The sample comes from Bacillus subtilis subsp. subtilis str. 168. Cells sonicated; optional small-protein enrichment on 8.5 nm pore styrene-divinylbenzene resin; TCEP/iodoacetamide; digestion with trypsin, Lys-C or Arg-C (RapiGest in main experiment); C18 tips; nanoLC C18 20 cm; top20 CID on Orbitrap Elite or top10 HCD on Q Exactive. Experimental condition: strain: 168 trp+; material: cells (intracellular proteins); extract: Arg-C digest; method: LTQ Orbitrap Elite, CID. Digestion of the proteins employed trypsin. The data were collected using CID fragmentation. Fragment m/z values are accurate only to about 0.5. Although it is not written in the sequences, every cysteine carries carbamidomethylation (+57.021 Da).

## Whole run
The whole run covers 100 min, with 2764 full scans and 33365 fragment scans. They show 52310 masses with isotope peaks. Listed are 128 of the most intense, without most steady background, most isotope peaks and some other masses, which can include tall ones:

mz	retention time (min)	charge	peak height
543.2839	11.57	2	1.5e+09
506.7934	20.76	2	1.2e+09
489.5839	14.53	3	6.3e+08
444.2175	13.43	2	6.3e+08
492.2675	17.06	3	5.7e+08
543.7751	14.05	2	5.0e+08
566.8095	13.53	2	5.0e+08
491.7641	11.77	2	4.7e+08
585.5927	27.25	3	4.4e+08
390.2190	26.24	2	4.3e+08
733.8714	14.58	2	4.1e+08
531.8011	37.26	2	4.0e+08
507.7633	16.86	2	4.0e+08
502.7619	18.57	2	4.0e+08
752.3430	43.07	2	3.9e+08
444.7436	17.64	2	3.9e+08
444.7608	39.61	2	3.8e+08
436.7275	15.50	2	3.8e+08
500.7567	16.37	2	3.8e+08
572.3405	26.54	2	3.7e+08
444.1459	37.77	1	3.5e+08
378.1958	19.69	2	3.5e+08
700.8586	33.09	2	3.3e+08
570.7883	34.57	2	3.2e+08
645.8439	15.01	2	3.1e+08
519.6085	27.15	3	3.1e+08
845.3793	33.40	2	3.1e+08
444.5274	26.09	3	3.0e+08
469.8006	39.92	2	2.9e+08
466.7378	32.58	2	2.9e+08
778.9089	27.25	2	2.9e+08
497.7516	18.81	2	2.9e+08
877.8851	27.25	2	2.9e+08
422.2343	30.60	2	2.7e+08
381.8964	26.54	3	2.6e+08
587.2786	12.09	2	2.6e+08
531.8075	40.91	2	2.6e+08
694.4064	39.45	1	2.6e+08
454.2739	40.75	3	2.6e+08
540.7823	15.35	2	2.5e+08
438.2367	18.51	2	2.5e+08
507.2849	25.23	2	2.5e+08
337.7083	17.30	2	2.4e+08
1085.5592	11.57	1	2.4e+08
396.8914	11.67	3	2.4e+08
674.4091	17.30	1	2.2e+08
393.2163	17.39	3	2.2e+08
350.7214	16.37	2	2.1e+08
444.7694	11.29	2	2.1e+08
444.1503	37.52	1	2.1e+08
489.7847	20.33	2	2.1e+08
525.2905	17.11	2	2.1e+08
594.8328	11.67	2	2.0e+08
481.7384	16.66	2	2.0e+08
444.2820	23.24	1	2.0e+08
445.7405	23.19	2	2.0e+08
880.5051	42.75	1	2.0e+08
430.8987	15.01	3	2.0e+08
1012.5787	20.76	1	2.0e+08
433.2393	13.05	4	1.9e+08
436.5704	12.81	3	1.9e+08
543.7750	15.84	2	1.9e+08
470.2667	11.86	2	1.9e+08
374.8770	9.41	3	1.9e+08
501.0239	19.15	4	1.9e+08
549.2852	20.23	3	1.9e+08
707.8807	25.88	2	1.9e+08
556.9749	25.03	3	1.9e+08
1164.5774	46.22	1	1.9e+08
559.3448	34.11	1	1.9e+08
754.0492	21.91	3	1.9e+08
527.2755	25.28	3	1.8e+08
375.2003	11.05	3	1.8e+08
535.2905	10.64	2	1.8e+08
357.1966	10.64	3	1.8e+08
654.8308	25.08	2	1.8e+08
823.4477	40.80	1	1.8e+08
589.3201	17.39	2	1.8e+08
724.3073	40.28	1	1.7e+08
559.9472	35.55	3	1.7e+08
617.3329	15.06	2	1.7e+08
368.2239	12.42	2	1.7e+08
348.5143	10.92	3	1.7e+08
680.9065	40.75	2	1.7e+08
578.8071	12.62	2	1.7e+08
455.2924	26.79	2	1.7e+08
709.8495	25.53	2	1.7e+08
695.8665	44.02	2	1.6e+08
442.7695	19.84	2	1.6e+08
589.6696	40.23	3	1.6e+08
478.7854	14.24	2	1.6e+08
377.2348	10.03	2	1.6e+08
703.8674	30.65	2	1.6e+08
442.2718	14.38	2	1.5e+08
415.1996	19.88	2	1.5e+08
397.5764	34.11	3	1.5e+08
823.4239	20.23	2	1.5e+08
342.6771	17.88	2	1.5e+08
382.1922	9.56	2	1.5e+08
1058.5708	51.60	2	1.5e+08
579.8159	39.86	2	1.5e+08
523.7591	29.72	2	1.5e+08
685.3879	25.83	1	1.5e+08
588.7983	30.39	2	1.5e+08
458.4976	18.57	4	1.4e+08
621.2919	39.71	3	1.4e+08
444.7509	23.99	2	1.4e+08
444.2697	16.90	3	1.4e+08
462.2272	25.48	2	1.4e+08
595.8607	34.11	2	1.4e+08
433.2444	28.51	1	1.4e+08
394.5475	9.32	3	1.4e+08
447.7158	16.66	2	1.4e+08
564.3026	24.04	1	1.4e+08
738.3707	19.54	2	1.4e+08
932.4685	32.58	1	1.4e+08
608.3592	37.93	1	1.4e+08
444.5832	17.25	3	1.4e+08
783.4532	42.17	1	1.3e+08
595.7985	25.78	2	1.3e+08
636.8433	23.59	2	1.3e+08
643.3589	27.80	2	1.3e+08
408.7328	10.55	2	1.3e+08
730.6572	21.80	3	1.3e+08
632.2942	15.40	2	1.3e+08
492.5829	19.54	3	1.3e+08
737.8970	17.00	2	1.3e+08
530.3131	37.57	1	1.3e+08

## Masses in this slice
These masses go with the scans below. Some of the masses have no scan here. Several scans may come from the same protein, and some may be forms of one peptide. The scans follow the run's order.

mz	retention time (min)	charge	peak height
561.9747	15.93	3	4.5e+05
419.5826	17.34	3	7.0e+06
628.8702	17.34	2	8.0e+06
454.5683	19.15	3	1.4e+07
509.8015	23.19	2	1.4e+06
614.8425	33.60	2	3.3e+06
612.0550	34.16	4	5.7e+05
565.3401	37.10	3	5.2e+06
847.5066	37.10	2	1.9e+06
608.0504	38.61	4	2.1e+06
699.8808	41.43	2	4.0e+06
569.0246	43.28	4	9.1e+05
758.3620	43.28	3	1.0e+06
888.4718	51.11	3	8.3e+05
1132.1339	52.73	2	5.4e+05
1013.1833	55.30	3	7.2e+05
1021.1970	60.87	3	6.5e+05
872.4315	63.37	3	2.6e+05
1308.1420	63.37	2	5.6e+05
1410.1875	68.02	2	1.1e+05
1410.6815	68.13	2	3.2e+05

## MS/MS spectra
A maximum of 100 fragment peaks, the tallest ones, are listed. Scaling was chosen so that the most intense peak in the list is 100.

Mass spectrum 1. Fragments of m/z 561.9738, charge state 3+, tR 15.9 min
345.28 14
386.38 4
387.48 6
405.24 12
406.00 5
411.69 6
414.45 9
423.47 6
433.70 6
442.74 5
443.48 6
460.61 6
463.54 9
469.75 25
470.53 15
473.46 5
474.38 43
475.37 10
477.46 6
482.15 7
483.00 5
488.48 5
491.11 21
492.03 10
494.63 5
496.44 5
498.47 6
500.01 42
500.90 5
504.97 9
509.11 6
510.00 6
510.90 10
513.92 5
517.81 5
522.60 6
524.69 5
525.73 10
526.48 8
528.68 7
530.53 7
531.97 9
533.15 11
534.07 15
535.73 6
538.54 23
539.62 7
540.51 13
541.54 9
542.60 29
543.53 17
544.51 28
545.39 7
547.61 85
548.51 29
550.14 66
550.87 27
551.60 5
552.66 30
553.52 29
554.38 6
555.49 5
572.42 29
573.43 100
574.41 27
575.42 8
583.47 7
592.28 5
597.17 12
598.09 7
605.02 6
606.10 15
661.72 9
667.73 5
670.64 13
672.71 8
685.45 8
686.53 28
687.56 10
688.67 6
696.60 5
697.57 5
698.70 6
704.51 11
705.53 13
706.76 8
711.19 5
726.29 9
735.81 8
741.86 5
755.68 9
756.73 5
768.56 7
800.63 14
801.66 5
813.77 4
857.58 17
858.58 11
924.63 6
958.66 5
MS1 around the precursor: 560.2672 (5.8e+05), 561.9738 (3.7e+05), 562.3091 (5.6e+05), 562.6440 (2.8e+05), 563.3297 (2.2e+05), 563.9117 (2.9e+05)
Fragment ions: 573.43 y4, 800.63 y7 +AGV, 473.46 b5, 572.42 b6 +V, 547.61 b13-18^2, 755.68 b16^2 or y15^2, 574.41 y4 M+1, 801.66 y7 M+1
Proposed sequence: SSPNSVAGALAGVLRER [95%]
Protein: Stage V sporulation protein S (spoVS, P45693)

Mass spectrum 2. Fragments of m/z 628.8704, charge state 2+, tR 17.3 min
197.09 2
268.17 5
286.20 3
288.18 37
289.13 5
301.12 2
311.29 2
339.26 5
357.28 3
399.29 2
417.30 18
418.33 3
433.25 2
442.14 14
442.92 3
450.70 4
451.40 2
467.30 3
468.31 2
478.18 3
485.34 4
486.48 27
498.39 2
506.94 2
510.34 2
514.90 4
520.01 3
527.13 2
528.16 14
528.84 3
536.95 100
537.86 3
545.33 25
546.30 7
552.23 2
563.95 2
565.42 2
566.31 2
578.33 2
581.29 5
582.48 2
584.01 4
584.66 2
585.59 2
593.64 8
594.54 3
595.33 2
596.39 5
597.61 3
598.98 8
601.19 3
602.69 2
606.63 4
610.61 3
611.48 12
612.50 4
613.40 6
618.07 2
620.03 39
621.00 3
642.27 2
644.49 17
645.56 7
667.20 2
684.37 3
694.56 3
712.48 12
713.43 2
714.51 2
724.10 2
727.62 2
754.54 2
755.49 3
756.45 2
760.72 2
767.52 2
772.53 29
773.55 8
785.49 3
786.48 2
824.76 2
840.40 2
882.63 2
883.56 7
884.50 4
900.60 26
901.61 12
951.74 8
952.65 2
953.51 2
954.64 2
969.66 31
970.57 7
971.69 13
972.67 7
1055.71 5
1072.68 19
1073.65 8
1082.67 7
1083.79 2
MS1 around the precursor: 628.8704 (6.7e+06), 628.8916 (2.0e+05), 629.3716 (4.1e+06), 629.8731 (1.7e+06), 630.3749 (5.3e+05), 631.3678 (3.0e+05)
Fragment ions: 288.18 y2 +LR, 417.30 y3 +E, 545.33 y4 +K, 644.49 y5 +V, 772.53 y6 +Q, 900.60 y7 +Q, 971.69 y8 +A, 486.48 y8^2, 1072.68 y9 +T, 536.95 y9^2, 286.20 b3 +AIT, 357.28 b4 +A, 485.34 b5 +Q, 613.40 b6 +Q, 712.48 b7 +V, 969.66 b9 +KE, 1082.67 b10 +L, 755.49 y6-17, 883.56 y7-17, 954.64 y8-17, 1055.71 y9-17, 268.17 b3-18, 339.26 b4-18, 467.30 b5-18, 596.39 b6-17, 620.03 parent-18^2, 418.33 y3 M+1, 546.30 y4 M+1, 645.56 y5 M+1, 713.43 b7 M+1, 773.55 y6 M+1, 884.50 y7-17 M+1, 901.61 y7 M+1, 970.57 b9 M+1, 972.67 y8 M+1, 1073.65 y9 M+1, 1083.79 b10 M+1
Proposed sequence: AITAQQVKELR [99%]
Protein: Elongation factor Ts (tsf, P80700)

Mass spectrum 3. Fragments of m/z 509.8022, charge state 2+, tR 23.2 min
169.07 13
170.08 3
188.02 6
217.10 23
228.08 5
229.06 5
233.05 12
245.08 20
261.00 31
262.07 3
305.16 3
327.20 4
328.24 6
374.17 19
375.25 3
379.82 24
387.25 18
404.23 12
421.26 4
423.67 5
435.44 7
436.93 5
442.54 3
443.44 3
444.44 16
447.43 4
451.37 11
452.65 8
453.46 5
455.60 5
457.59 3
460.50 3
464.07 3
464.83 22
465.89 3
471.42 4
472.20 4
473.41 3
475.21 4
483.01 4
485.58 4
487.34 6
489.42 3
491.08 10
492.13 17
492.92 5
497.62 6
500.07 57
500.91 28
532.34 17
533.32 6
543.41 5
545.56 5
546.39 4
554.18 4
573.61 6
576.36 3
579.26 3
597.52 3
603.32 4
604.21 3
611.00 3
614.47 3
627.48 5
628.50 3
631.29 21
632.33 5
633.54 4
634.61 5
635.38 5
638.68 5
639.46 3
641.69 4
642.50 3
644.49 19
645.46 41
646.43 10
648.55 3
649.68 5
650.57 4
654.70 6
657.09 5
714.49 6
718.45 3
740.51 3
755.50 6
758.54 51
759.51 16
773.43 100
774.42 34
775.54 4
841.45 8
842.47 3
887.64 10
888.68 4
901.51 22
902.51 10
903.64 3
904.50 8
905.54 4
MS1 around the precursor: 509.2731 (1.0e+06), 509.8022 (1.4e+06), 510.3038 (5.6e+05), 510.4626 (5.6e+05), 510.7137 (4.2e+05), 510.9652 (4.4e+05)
Fragment ions: 305.16 y3 +SAK, 404.23 y4 +V, 532.34 y5 +K, 645.46 y6 +L, 758.54 y7 +I, 379.82 y7^2, 887.64 y8 +E, 444.44 y8^2, 261.00 b2 +ME, 374.17 b3 +I, 487.34 b4 +L, 714.49 b6 +KV, 387.25 y4-17, 740.51 y7-18, 233.05 a2, 773.43 a7, 375.25 b3 M+1, 533.32 y5 M+1, 646.43 y6 M+1, 759.51 y7 M+1, 888.68 y8 M+1
Proposed sequence: MEILKVSAK [99%]
Protein: Stage V sporulation protein S (spoVS, P45693)

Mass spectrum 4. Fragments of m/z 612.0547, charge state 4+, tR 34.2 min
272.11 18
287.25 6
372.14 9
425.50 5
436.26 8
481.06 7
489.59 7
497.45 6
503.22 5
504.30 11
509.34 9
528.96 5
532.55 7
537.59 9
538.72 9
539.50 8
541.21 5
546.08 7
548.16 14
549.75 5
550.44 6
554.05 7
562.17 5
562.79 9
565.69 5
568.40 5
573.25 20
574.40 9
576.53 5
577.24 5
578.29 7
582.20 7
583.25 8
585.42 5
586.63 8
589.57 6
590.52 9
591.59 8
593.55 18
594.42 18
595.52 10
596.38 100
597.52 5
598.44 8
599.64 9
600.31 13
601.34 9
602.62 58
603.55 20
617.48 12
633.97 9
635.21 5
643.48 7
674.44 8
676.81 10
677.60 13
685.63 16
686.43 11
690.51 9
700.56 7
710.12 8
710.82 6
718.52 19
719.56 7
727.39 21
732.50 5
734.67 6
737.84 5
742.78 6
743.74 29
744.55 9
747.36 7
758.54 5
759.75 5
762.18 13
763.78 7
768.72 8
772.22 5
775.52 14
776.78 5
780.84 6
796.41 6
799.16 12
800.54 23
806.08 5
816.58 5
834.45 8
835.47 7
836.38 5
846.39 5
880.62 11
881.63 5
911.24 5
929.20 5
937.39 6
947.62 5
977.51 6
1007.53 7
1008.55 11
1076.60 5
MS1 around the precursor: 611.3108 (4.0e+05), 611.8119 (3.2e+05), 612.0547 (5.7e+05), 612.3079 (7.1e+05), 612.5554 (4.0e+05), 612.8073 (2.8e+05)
Fragment ions: 436.26 y4, 573.25 y5 +H, 686.43 y6 +L, 977.51 y9 +GAY, 598.44 y11^2 +AF, 685.63 y13^2 +SS, 800.54 y15^2 +DD, 504.30 b4, 617.48 b5 +L, 718.52 b6 +T, 1076.60 b9 +KDD, 799.16 b15^2, 880.62 b16^2 +Y, 690.51 a6, 574.40 y5 M+1, 719.56 b6 M+1
Proposed sequence: RFTVLTKDDSSAFGAYLHM(+15.99)GGR [99%]
Protein: Elongation factor Ts (tsf, P80700)

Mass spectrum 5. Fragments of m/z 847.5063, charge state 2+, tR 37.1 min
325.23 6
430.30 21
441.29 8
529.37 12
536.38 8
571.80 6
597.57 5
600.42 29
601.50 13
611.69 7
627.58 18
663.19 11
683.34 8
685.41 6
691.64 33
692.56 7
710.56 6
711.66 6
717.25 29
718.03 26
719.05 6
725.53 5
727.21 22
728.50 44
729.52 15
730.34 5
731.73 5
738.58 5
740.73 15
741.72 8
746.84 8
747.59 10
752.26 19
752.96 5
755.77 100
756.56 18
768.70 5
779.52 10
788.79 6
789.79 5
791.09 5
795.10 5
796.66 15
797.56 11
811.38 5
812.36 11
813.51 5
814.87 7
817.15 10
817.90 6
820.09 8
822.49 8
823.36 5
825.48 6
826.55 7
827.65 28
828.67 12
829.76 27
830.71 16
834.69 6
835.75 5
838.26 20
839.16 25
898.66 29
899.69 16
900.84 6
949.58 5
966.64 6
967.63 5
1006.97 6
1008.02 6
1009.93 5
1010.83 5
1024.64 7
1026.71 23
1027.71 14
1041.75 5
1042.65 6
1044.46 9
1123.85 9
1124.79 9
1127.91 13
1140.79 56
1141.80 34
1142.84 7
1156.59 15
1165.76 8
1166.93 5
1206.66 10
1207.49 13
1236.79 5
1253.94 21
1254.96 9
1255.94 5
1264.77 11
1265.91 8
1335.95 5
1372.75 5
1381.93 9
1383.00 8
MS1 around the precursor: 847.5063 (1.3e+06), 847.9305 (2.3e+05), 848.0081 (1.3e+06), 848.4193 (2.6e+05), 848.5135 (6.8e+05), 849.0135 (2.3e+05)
Fragment ions: 430.30 y4, 529.37 y5 +V, 600.42 y6 +A, 728.50 y7 +K, 827.65 y8 +V, 898.66 y9 +A, 1026.71 y10 +Q, 1140.79 y11 +N, 1253.94 y12 +L, 627.58 y12^2, 663.19 y13^2 +A, 1381.93 y14 +G, 691.64 y14^2, 727.21 y15^2 +A, 755.77 y16^2 +G, 441.29 b6, 966.64 b11, 1165.76 b13 +KA, 1264.77 b14 +V, 1335.95 b15 +A, 710.56 y7-18, 536.38 b7-18, 779.52 b9-17, 949.58 b11-17, 601.50 y6 M+1, 729.52 y7 M+1, 828.67 y8 M+1, 899.69 y9 M+1, 1027.71 y10 M+1, 1141.80 y11 M+1, 1166.93 b13 M+1, 1254.96 y12 M+1, 1265.91 b14 M+1, 1383.00 y14 M+1
Proposed sequence: AIGAGALNQAVKAVAIAR [99%]
Protein: Stage V sporulation protein S (spoVS, P45693)

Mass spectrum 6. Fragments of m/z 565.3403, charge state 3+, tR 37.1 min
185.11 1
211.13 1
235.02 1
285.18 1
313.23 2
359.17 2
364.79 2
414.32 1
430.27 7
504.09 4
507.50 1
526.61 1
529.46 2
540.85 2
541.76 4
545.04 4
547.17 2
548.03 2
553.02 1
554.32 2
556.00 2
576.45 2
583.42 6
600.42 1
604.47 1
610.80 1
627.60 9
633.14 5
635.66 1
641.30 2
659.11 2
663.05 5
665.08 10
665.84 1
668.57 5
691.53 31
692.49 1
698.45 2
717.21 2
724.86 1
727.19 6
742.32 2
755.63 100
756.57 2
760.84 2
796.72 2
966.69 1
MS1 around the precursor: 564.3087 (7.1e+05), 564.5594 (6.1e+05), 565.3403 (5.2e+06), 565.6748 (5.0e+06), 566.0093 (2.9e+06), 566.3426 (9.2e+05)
Same neutral mass as scan 5, in a different charge state and at about the same time. Shared peaks include scan 5's y4, y12^2, y13^2, y14^2, y15^2 and y16^2.
Fragment ions: 359.17 y3 +IAR, 430.27 y4 +A, 364.79 y7^2 +KAV, 627.60 y12^2, 663.05 y13^2 +A, 691.53 y14^2 +G, 727.19 y15^2 +A, 755.63 y16^2 +G, 504.09 y16^3, 541.76 y17^3 +I, 313.23 b4, 633.14 b14^2
Proposed sequence: AIGAGALNQAVKAVAIAR [99%]
Protein: Stage V sporulation protein S (spoVS, P45693)

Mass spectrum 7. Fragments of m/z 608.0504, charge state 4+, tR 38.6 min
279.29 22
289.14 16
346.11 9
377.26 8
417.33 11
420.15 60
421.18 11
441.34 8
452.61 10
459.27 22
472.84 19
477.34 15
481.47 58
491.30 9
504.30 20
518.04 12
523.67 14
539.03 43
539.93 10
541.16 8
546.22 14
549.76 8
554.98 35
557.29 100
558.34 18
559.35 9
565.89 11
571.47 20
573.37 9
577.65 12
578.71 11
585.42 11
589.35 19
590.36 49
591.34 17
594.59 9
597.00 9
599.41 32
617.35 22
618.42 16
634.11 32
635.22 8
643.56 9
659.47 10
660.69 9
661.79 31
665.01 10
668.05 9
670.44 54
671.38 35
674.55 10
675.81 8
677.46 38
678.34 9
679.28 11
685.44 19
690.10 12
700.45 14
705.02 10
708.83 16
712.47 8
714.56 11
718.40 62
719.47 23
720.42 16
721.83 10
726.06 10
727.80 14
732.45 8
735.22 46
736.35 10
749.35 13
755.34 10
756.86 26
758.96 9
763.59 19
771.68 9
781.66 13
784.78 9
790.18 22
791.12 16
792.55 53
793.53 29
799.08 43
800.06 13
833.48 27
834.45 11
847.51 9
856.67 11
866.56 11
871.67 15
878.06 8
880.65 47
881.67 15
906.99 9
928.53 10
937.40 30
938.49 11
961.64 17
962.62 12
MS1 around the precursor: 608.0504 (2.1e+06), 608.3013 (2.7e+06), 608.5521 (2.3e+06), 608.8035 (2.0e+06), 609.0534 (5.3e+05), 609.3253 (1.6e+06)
Compared with scan 4, the neutral mass is about 16.02 Da lighter. Shared peaks include that scan's b4, b5, b6, b15^2 and b16^2. Shifted by that mass, divided by the ion's charge: scan 4's y4 to 420.15, y5 to 557.29, y6 to 670.44, y11^2 to 590.36, y13^2 to 677.46.
Fragment ions: 289.14 y3 +GGR, 420.15 y4 +M, 557.29 y5 +H, 670.44 y6 +L, 833.48 y7 +Y, 554.98 y10^2 +FGA, 590.36 y11^2 +A, 634.11 y12^2 +S, 677.46 y13^2 +S, 792.55 y15^2 +DD, 906.99 y17^2 +TK, 504.30 b4, 617.35 b5 +L, 718.40 b6 +T, 539.03 b9^2 +KDD, 661.79 b12^2 +SSA, 763.59 b14^2 +FG, 799.08 b15^2 +A, 880.65 b16^2 +Y, 599.41 b5-18, 700.45 b6-18, 377.26 a3, 481.47 b8^2 or y9^2, 735.22 b13^2 or y14^2, 421.18 y4 M+1, 558.34 y5 M+1, 719.47 b6 M+1, 834.45 y7 M+1
Proposed sequence: RFTVLTKDDSSAFGAYLHMGGR [99%]
Protein: Elongation factor Ts (tsf, P80700)

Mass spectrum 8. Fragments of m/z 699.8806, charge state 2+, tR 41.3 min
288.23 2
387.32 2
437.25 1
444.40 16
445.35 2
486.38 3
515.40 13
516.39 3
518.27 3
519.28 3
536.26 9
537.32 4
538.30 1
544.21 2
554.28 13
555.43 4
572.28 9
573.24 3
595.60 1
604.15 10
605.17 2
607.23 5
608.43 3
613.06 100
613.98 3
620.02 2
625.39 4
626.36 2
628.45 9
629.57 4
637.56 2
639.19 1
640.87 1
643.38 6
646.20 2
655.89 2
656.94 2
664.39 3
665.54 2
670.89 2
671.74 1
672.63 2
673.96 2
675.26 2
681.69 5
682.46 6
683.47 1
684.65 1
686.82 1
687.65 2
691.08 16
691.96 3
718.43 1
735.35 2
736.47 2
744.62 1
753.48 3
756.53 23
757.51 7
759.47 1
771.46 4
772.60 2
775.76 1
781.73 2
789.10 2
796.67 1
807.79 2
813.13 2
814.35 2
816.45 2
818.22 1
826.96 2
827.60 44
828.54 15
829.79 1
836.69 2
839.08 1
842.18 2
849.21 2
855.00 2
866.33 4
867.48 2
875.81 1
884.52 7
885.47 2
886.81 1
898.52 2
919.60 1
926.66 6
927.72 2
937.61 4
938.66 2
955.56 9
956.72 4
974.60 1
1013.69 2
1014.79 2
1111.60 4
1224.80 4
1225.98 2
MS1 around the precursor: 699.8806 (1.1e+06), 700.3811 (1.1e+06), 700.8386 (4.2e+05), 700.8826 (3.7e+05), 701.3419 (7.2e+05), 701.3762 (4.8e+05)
Against scan 1, the neutral mass is about 285.15 Da lighter. Recurring here: scan 1's b6. Moved by the same mass: scan 1's y4 to 288.23 (y2 here), y7 to 515.40 (y5 here).
Fragment ions: 288.23 y2 +LR, 444.40 y4 +GV, 515.40 y5 +A, 628.45 y6 +L, 756.53 y8 +GA, 827.60 y9 +A, 926.66 y10 +V, 1013.69 y11 +S, 613.06 y13^2 +PN, 572.28 b6, 643.38 b7 +A, 771.46 b9 +GA, 884.52 b10 +L, 955.56 b11 +A, 1111.60 b13 +GV, 604.15 y13-18^2, 554.28 b6-18, 625.39 b7-18, 753.48 b9-18, 937.61 b11-18, 691.08 parent-18^2, 445.35 y4 M+1, 516.39 y5 M+1, 573.24 b6 M+1, 629.57 y6 M+1, 757.51 y8 M+1, 772.60 b9 M+1, 828.54 y9 M+1, 885.47 b10 M+1, 927.72 y10 M+1, 938.66 b11-18 M+1, 956.72 b11 M+1, 1014.79 y11 M+1
Proposed sequence: SSPNSVAGALAGVLR [99%]
Protein: Stage V sporulation protein S (spoVS, P45693)

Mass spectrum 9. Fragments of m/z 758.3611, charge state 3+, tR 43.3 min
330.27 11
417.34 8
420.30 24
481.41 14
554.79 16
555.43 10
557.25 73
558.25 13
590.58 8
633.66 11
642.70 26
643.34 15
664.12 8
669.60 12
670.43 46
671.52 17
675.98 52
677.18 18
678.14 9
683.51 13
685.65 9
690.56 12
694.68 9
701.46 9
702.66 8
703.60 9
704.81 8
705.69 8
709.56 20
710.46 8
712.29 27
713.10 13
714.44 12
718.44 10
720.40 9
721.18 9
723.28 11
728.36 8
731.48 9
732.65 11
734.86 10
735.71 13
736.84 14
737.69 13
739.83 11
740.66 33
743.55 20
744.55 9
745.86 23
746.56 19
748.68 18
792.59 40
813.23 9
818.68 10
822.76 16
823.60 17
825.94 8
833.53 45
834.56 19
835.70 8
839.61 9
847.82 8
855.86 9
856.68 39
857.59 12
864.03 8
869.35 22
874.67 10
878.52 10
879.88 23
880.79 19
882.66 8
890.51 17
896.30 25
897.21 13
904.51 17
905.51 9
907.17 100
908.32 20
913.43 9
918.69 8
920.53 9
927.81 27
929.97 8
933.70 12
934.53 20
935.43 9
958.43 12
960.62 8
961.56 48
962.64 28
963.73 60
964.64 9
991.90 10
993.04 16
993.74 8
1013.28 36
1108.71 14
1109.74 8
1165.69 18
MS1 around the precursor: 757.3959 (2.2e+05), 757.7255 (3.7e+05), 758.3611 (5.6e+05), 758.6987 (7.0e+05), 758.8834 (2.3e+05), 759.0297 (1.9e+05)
Compared with scan 7, the neutral mass is about 156.11 Da lighter. The peaks in common include scan 7's y4, y5, y6, y7, y11^2, y15^2 and y17^2. Shifted by that mass, divided by the ion's charge: scan 7's b14^2 to 685.65 (b13^2 here), b15^2 to 721.18 (b14^2 here).
Fragment ions: 420.30 y4, 557.25 y5 +H, 670.43 y6 +L, 833.53 y7 +Y, 904.51 y8 +A, 961.56 y9 +G, 590.58 y11^2 +AF, 792.59 y15^2, 856.68 y16^2 +K, 907.17 y17^2 +T, 963.73 y18^2 +L, 1013.28 y19^2 +V, 675.98 y19^3, 690.56 b6, 920.53 b8 +DD, 1165.69 b11 +SSA, 685.65 b13^2 +FG, 721.18 b14^2 +A, 927.81 b17^2 +YLH, 993.04 b18^2 +M, 330.27 b3-18, 558.25 y5 M+1, 671.52 y6 M+1, 834.56 y7 M+1, 905.51 y8 M+1, 962.64 y9 M+1
Proposed sequence: FTVLTKDDSSAFGAYLHMGGR [99%]
Protein: Elongation factor Ts (tsf, P80700)

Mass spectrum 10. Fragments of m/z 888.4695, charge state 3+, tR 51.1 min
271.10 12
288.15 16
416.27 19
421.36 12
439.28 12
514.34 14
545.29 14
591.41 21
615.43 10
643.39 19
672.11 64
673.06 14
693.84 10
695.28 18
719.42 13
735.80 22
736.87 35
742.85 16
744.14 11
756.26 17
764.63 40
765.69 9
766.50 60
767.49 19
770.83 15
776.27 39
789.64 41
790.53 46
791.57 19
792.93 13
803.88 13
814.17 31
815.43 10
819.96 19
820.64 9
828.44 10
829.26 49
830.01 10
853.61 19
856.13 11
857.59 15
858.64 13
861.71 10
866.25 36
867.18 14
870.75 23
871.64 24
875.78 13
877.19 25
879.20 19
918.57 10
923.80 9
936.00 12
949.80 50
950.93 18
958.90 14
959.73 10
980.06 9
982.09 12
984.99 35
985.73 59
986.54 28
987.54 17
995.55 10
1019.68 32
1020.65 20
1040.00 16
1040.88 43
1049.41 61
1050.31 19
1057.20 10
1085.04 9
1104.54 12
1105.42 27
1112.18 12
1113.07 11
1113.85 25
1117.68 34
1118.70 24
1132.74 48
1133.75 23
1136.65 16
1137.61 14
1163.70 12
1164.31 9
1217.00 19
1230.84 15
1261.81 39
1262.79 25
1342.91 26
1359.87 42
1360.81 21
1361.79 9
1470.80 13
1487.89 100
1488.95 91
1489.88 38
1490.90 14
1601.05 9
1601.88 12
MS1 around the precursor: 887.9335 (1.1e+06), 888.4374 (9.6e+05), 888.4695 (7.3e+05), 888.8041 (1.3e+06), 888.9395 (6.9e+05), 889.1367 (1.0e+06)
Fragment ions: 591.41 y5, 719.42 y6 +K, 790.53 y7 +A, 1342.91 y12, 672.11 y12^2, 1470.80 y13 +K, 764.63 y14^2 +G, 829.26 y15^2 +E, 949.80 y17^2 +LQ, 984.99 y18^2 +A, 1049.41 y19^2 +Q, 1163.70 y21^2 +TQ, 776.27 y21^3, 814.17 y22^3 +L, 439.28 b4, 695.28 b6 +QQ, 766.50 b7 +A, 1136.65 b10 +LQE, 1217.00 b22^2, 735.80 y13^2 or b20^3, 767.49 b7 M+1, 791.57 y7 M+1, 1137.61 b10 M+1
Proposed sequence: (-17.03)-QILTQQALQEGKPENIVAKMVEGR [99%]
Protein: Elongation factor Ts (tsf, P80700)

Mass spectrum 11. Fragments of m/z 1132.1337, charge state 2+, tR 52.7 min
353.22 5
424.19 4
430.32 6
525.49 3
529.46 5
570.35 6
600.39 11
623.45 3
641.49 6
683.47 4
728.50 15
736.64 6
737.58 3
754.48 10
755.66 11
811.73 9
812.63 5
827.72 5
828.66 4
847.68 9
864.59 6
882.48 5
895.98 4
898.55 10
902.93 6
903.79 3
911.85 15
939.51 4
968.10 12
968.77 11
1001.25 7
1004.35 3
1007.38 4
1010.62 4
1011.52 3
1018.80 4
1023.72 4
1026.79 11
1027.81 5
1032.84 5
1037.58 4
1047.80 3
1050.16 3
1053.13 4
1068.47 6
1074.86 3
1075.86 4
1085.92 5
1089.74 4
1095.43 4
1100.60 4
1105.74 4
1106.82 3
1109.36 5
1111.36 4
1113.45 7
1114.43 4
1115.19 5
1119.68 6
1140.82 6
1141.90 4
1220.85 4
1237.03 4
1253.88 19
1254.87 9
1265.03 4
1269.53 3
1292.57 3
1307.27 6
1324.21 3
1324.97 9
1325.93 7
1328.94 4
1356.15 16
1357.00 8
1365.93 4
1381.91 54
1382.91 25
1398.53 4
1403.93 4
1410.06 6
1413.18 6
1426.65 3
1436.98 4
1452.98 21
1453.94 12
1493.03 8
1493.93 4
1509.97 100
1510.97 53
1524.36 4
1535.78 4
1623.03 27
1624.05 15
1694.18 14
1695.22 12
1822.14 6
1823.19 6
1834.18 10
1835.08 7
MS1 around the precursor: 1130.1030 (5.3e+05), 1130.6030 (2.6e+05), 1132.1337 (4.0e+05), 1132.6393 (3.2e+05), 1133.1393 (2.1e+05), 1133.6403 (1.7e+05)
Against scan 6, the neutral mass is about 569.25 Da heavier. The peaks in common include scan 6's y4 and y16^2. Moved by the same mass, divided by the ion's charge: scan 6's b4 to 882.48 (b10 here), y12^2 to 911.85 (y19^2 here).
Fragment ions: 430.32 y4, 529.46 y5 +V, 600.39 y6 +A, 728.50 y7 +K, 827.72 y8 +V, 898.55 y9 +A, 1026.79 y10 +Q, 1140.82 y11 +N, 1253.88 y12 +L, 1324.97 y13 +A, 1381.91 y14 +G, 1452.98 y15 +A, 1509.97 y16 +G, 755.66 y16^2, 1623.03 y17 +I, 1694.18 y18 +A, 847.68 y18^2, 1822.14 y19 +Q, 911.85 y19^2, 968.10 y20^2 +I, 570.35 b6, 641.49 b7 +A, 754.48 b8 +I, 811.73 b9 +G, 882.48 b10 +A, 939.51 b11 +G, 1010.62 b12 +A, 1365.93 b15 +LNQ, 1436.98 b16 +A, 1535.78 b17 +V, 1834.18 b20 +KAV, 1493.03 y16-17, 424.19 b5-18, 623.45 b7-18, 736.64 b8-18, 864.59 b10-18, 1105.74 b13-18, 1220.85 b14-17, 812.63 b9 M+1, 1011.52 b12 M+1, 1027.81 y10 M+1, 1141.90 y11 M+1, 1254.87 y12 M+1, 1325.93 y13 M+1, 1382.91 y14 M+1, 1453.94 y15 M+1, 1493.93 y16-17 M+1, 1510.97 y16 M+1, 1624.05 y17 M+1, 1695.22 y18 M+1, 1823.19 y19 M+1, 1835.08 b20 M+1
Proposed sequence: GAAEIQAIGAGALNQAVKAVAIAR [99%]
Protein: Stage V sporulation protein S (spoVS, P45693)

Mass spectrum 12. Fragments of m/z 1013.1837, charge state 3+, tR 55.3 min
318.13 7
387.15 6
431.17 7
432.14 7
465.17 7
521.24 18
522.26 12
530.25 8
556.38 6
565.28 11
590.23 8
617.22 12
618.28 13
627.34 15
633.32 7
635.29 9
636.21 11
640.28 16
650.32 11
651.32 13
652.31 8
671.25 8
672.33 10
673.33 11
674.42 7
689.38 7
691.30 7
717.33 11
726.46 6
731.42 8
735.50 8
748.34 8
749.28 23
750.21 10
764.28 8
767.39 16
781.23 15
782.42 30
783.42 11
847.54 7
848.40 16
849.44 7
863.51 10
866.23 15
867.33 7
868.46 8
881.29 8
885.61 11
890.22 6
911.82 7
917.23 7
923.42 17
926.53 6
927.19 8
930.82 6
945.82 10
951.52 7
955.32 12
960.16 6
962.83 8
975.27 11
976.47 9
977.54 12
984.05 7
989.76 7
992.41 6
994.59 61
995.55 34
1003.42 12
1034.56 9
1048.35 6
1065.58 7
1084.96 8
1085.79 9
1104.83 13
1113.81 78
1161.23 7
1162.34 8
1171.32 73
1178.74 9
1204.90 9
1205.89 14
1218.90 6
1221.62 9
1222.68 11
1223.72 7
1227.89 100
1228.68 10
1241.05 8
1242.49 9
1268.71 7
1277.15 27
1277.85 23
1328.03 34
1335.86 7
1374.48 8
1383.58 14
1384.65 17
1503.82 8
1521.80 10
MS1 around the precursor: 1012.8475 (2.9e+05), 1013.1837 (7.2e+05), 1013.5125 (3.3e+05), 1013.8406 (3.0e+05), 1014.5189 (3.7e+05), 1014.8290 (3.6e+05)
Fragment ions: 556.38 y5, 627.34 y6 +A, 726.46 y7 +V, 863.51 y8 +H, 994.59 y9 +M, 1065.58 y10 +A, 1178.74 y11 +I, 926.53 y17^2, 618.28 y17^3, 984.05 y18^2 +D, 1034.56 y19^2 +T, 1084.96 y20^2 +T, 1113.81 y21^2 +G, 1171.32 y22^2 +N(+0.98), 781.23 y22^3, 1227.89 y23^2 +L, 1328.03 y25^2 +TV, 885.61 y25^3, 1384.65 y26^2 +L, 923.42 y26^3, 868.46 b9, 1205.89 b23^2, 1241.05 b24^2 +A, 1383.58 b27^2 +AVN, 565.28 b6-18, 951.52 b10-18, 975.27 y28^3 or y18-18^2, 977.54 y9-17 or b19-18^2, 1277.15 y24^2 or b25^2, 995.55 y9 M+1
Proposed sequence: IGVLTVLN(+0.98)GTTDEETAKDIAMHVAAVNPR picked at isotope +1 [90%]
Protein: Elongation factor Ts (tsf, P80700)

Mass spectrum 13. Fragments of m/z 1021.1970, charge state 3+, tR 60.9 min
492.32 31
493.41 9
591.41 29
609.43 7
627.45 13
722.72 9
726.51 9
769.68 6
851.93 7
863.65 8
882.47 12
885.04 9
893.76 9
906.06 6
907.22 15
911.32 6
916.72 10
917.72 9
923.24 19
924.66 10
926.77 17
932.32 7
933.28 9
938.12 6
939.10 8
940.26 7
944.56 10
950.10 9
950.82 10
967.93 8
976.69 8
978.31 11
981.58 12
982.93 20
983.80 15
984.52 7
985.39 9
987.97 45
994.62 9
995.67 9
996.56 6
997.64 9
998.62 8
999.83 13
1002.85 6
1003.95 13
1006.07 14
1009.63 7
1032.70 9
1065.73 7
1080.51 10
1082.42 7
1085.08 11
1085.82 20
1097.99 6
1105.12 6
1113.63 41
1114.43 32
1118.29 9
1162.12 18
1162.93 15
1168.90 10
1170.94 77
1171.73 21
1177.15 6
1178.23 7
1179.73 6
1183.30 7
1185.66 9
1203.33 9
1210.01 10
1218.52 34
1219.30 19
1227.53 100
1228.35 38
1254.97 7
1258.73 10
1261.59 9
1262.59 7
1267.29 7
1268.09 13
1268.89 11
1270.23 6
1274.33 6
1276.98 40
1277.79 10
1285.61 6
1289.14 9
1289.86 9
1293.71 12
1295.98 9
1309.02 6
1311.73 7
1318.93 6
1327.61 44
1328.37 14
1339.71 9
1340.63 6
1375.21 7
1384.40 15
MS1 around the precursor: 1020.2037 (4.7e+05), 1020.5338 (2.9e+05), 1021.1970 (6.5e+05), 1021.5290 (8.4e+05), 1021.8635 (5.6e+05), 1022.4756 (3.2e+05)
Fragment ions: 627.45 y6, 726.51 y7 +V, 863.65 y8 +H, 1065.73 y10 +AM, 1293.71 y12 +DI, 926.77 y17^2, 1085.08 y20^2 +TTD, 1113.63 y21^2 +G, 1170.94 y22^2 +N, 1227.53 y23^2 +L, 1276.98 y24^2 +V, 1327.61 y25^2 +T, 609.43 b6, 1339.71 b13, 885.04 b17^2, 1168.90 b22^2, 1218.52 b23^2 +V, 1289.14 b25^2 +AA, 492.32 b5-18, 591.41 b6-18, 1311.73 a13, 994.62 y9 or b10, 493.41 b5-18 M+1, 1340.63 b13 M+1
Proposed sequence: (+26.02)-IGVLTVLNGTTDEETAKDIAMHVAAVNPR [50%]
Protein: Elongation factor Ts (tsf, P80700), if the peptide is right

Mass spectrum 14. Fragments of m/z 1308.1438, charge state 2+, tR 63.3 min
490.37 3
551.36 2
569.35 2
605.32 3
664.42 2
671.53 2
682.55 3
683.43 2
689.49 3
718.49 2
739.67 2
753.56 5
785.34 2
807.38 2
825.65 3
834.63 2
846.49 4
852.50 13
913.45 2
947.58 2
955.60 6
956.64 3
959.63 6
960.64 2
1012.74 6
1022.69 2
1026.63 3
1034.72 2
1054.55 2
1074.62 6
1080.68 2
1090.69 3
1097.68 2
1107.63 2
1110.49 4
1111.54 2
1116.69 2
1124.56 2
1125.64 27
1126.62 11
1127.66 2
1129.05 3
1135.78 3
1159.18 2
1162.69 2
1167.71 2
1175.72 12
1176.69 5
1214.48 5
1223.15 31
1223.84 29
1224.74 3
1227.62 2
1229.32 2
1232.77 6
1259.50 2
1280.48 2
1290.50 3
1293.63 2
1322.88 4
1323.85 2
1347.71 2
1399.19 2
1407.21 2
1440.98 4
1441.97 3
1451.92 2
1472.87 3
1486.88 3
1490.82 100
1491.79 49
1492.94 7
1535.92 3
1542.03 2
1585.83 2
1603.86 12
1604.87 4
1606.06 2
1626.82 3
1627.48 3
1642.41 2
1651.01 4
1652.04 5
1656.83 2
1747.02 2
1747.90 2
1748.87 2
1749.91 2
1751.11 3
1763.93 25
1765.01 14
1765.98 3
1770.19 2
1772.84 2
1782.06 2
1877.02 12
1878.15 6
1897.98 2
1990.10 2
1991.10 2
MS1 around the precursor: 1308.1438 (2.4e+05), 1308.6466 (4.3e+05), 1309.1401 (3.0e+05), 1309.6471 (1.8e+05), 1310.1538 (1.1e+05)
Fragment ions: 490.37 y4, 605.32 y5 +D, 718.49 y6 +I, 846.49 y7 +Q, 959.63 y8 +I, 1074.62 y9 +D, 1175.72 y10 +T, 1322.88 y11 +F, 1490.82 y13 +PA, 1603.86 y14 +I, 1763.93 y15 +C, 1877.02 y16 +I, 1990.10 y17 +L, 1223.15 y22^2, 739.67 b8, 852.50 b9 +I, 1012.74 b10 +C, 1125.64 b11 +I, 1293.63 b13 +PA, 1440.98 b14 +F, 1656.83 b16 +TD, 1770.19 b17 +I, 1472.87 y13-18, 1747.02 y15-17, 1097.68 a11, 960.64 y8 M+1, 1126.62 b11 M+1, 1176.69 y10 M+1, 1323.85 y11 M+1, 1441.97 b14 M+1, 1491.79 y13 M+1, 1604.87 y14 M+1, 1747.90 y15-17 M+1, 1765.01 y15 M+1, 1878.15 y16 M+1, 1991.10 y17 M+1
Proposed sequence: VAPSGVDLICIPAFTDIQIDGEER [99%]
Protein: Stage V sporulation protein S (spoVS, P45693)

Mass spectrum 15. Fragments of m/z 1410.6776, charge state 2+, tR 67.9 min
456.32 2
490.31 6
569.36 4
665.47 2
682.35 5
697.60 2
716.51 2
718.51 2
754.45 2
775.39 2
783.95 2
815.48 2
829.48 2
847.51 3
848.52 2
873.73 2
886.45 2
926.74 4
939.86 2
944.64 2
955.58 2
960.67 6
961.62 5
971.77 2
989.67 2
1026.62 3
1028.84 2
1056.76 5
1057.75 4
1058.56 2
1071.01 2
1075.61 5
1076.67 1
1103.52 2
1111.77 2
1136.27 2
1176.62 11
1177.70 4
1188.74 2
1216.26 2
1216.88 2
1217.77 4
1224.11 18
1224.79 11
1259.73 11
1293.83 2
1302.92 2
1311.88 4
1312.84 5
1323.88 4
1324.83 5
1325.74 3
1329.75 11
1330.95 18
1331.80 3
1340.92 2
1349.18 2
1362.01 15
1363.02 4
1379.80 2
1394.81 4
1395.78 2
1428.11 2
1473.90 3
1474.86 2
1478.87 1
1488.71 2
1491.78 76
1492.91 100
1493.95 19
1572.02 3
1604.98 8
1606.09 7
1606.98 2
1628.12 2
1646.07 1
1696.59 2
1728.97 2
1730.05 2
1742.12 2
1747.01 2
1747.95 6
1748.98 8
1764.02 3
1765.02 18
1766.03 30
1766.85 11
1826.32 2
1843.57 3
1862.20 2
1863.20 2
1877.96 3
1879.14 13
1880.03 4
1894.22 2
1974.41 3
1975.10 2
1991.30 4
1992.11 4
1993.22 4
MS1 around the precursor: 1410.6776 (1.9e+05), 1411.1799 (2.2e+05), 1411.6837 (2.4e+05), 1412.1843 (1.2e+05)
Fragment ions: 490.31 y4, 718.51 y6 +ID, 847.51 y7 +Q(+0.98), 960.67 y8 +I, 1075.61 y9 +D, 1176.62 y10 +T, 1394.81 y12 +AF, 1491.78 y13 +P, 1604.98 y14 +I, 1765.02 y15 +C, 1877.96 y16 +I, 1056.76 b11, 1329.75 b13 +CI, 1473.90 y13-18, 1747.95 y15-17, 1311.88 b13-18, 848.52 y7 M+1, 1076.67 y9 M+1, 1177.70 y10 M+1, 1395.78 y12 M+1, 1606.09 y14 M+1, 1748.98 y15-17 M+1
Proposed sequence: GFVAPSGVDLICIPAFTDIQ(+0.98)IDGEER [95%]
Protein: Stage V sporulation protein S (spoVS, P45693)

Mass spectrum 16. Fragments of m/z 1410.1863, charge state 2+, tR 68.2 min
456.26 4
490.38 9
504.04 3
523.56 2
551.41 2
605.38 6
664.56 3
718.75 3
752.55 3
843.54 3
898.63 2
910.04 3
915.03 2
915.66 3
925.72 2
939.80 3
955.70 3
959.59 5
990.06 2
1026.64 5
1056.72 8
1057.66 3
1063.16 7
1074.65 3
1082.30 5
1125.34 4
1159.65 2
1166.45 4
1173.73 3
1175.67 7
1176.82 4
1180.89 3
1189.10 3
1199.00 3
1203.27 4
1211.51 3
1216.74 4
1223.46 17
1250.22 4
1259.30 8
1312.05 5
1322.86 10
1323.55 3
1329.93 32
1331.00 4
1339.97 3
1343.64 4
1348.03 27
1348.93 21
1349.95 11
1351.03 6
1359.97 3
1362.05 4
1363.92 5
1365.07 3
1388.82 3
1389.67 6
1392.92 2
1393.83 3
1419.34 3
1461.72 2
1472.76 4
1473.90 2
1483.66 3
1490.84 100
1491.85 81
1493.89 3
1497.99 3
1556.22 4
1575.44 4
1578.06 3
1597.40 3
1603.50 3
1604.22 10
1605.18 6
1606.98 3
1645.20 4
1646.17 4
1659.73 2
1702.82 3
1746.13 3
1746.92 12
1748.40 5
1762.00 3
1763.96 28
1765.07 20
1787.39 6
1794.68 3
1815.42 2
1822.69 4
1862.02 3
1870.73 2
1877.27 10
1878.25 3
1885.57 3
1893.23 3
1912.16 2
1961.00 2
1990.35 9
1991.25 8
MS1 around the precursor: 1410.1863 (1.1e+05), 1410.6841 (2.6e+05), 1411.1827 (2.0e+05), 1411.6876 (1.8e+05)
Against scan 15, this peptide measures about 0.98 Da lighter. Recurring here: that scan's b11, b13 and y4.
Fragment ions: 490.38 y4, 605.38 y5 +D, 959.59 y8 +IQI, 1074.65 y9 +D, 1175.67 y10 +T, 1322.86 y11 +F, 1393.83 y12 +A, 1490.84 y13 +P, 1763.96 y15 +CI, 1223.46 y22^2, 1056.72 b11, 1216.74 b12 +C, 1329.93 b13 +I, 1497.99 b15 +PA, 1472.76 y13-18, 1746.92 y15-17, 925.72 b10-18, 915.66 a10, 1176.82 y10 M+1, 1331.00 b13 M+1, 1491.85 y13 M+1, 1765.07 y15 M+1
Proposed sequence: GFVAPSGVDLICIPAFTDIQIDGEER [99%]
Protein: Stage V sporulation protein S (spoVS, P45693)

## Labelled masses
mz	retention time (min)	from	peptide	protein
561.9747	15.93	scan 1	SSPNSVAGALAGVLRER	spoVS
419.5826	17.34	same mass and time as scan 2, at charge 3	AITAQQVKELR	tsf
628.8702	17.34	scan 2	AITAQQVKELR	tsf
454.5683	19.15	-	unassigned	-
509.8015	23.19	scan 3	MEILKVSAK	spoVS
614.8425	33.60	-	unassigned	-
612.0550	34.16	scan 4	RFTVLTKDDSSAFGAYLHM(+15.99)GGR	tsf
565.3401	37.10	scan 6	AIGAGALNQAVKAVAIAR	spoVS
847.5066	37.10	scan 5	AIGAGALNQAVKAVAIAR	spoVS
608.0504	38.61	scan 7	RFTVLTKDDSSAFGAYLHMGGR	tsf
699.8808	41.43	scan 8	SSPNSVAGALAGVLR	spoVS
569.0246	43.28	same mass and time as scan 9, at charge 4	FTVLTKDDSSAFGAYLHMGGR	tsf
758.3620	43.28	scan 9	FTVLTKDDSSAFGAYLHMGGR	tsf
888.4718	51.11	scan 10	(-17.03)-QILTQQALQEGKPENIVAKMVEGR	tsf
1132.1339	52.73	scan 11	GAAEIQAIGAGALNQAVKAVAIAR	spoVS
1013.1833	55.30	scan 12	IGVLTVLN(+0.98)GTTDEETAKDIAMHVAAVNPR picked at isotope +1	tsf
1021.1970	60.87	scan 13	(+26.02)-IGVLTVLNGTTDEETAKDIAMHVAAVNPR (only a guess)	tsf, if the peptide is right
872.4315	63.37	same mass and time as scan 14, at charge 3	VAPSGVDLICIPAFTDIQIDGEER	spoVS
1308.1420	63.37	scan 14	VAPSGVDLICIPAFTDIQIDGEER	spoVS
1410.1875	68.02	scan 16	GFVAPSGVDLICIPAFTDIQIDGEER	spoVS
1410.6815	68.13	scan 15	GFVAPSGVDLICIPAFTDIQ(+0.98)IDGEER	spoVS

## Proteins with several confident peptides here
- Scans 1, 3, 5, 6, 8, 11, 14, 15 and 16: 7 peptides of Stage V sporulation protein S (spoVS, P45693). These scans cover residues 1-76 of its 86 residues.
- Scans 2, 4, 7, 9, 10 and 12: 5 peptides of Elongation factor Ts (tsf, P80700). These scans cover residues 2-12, 140-190 and 207-230 of its 293 residues. Scan 13 may belong here too.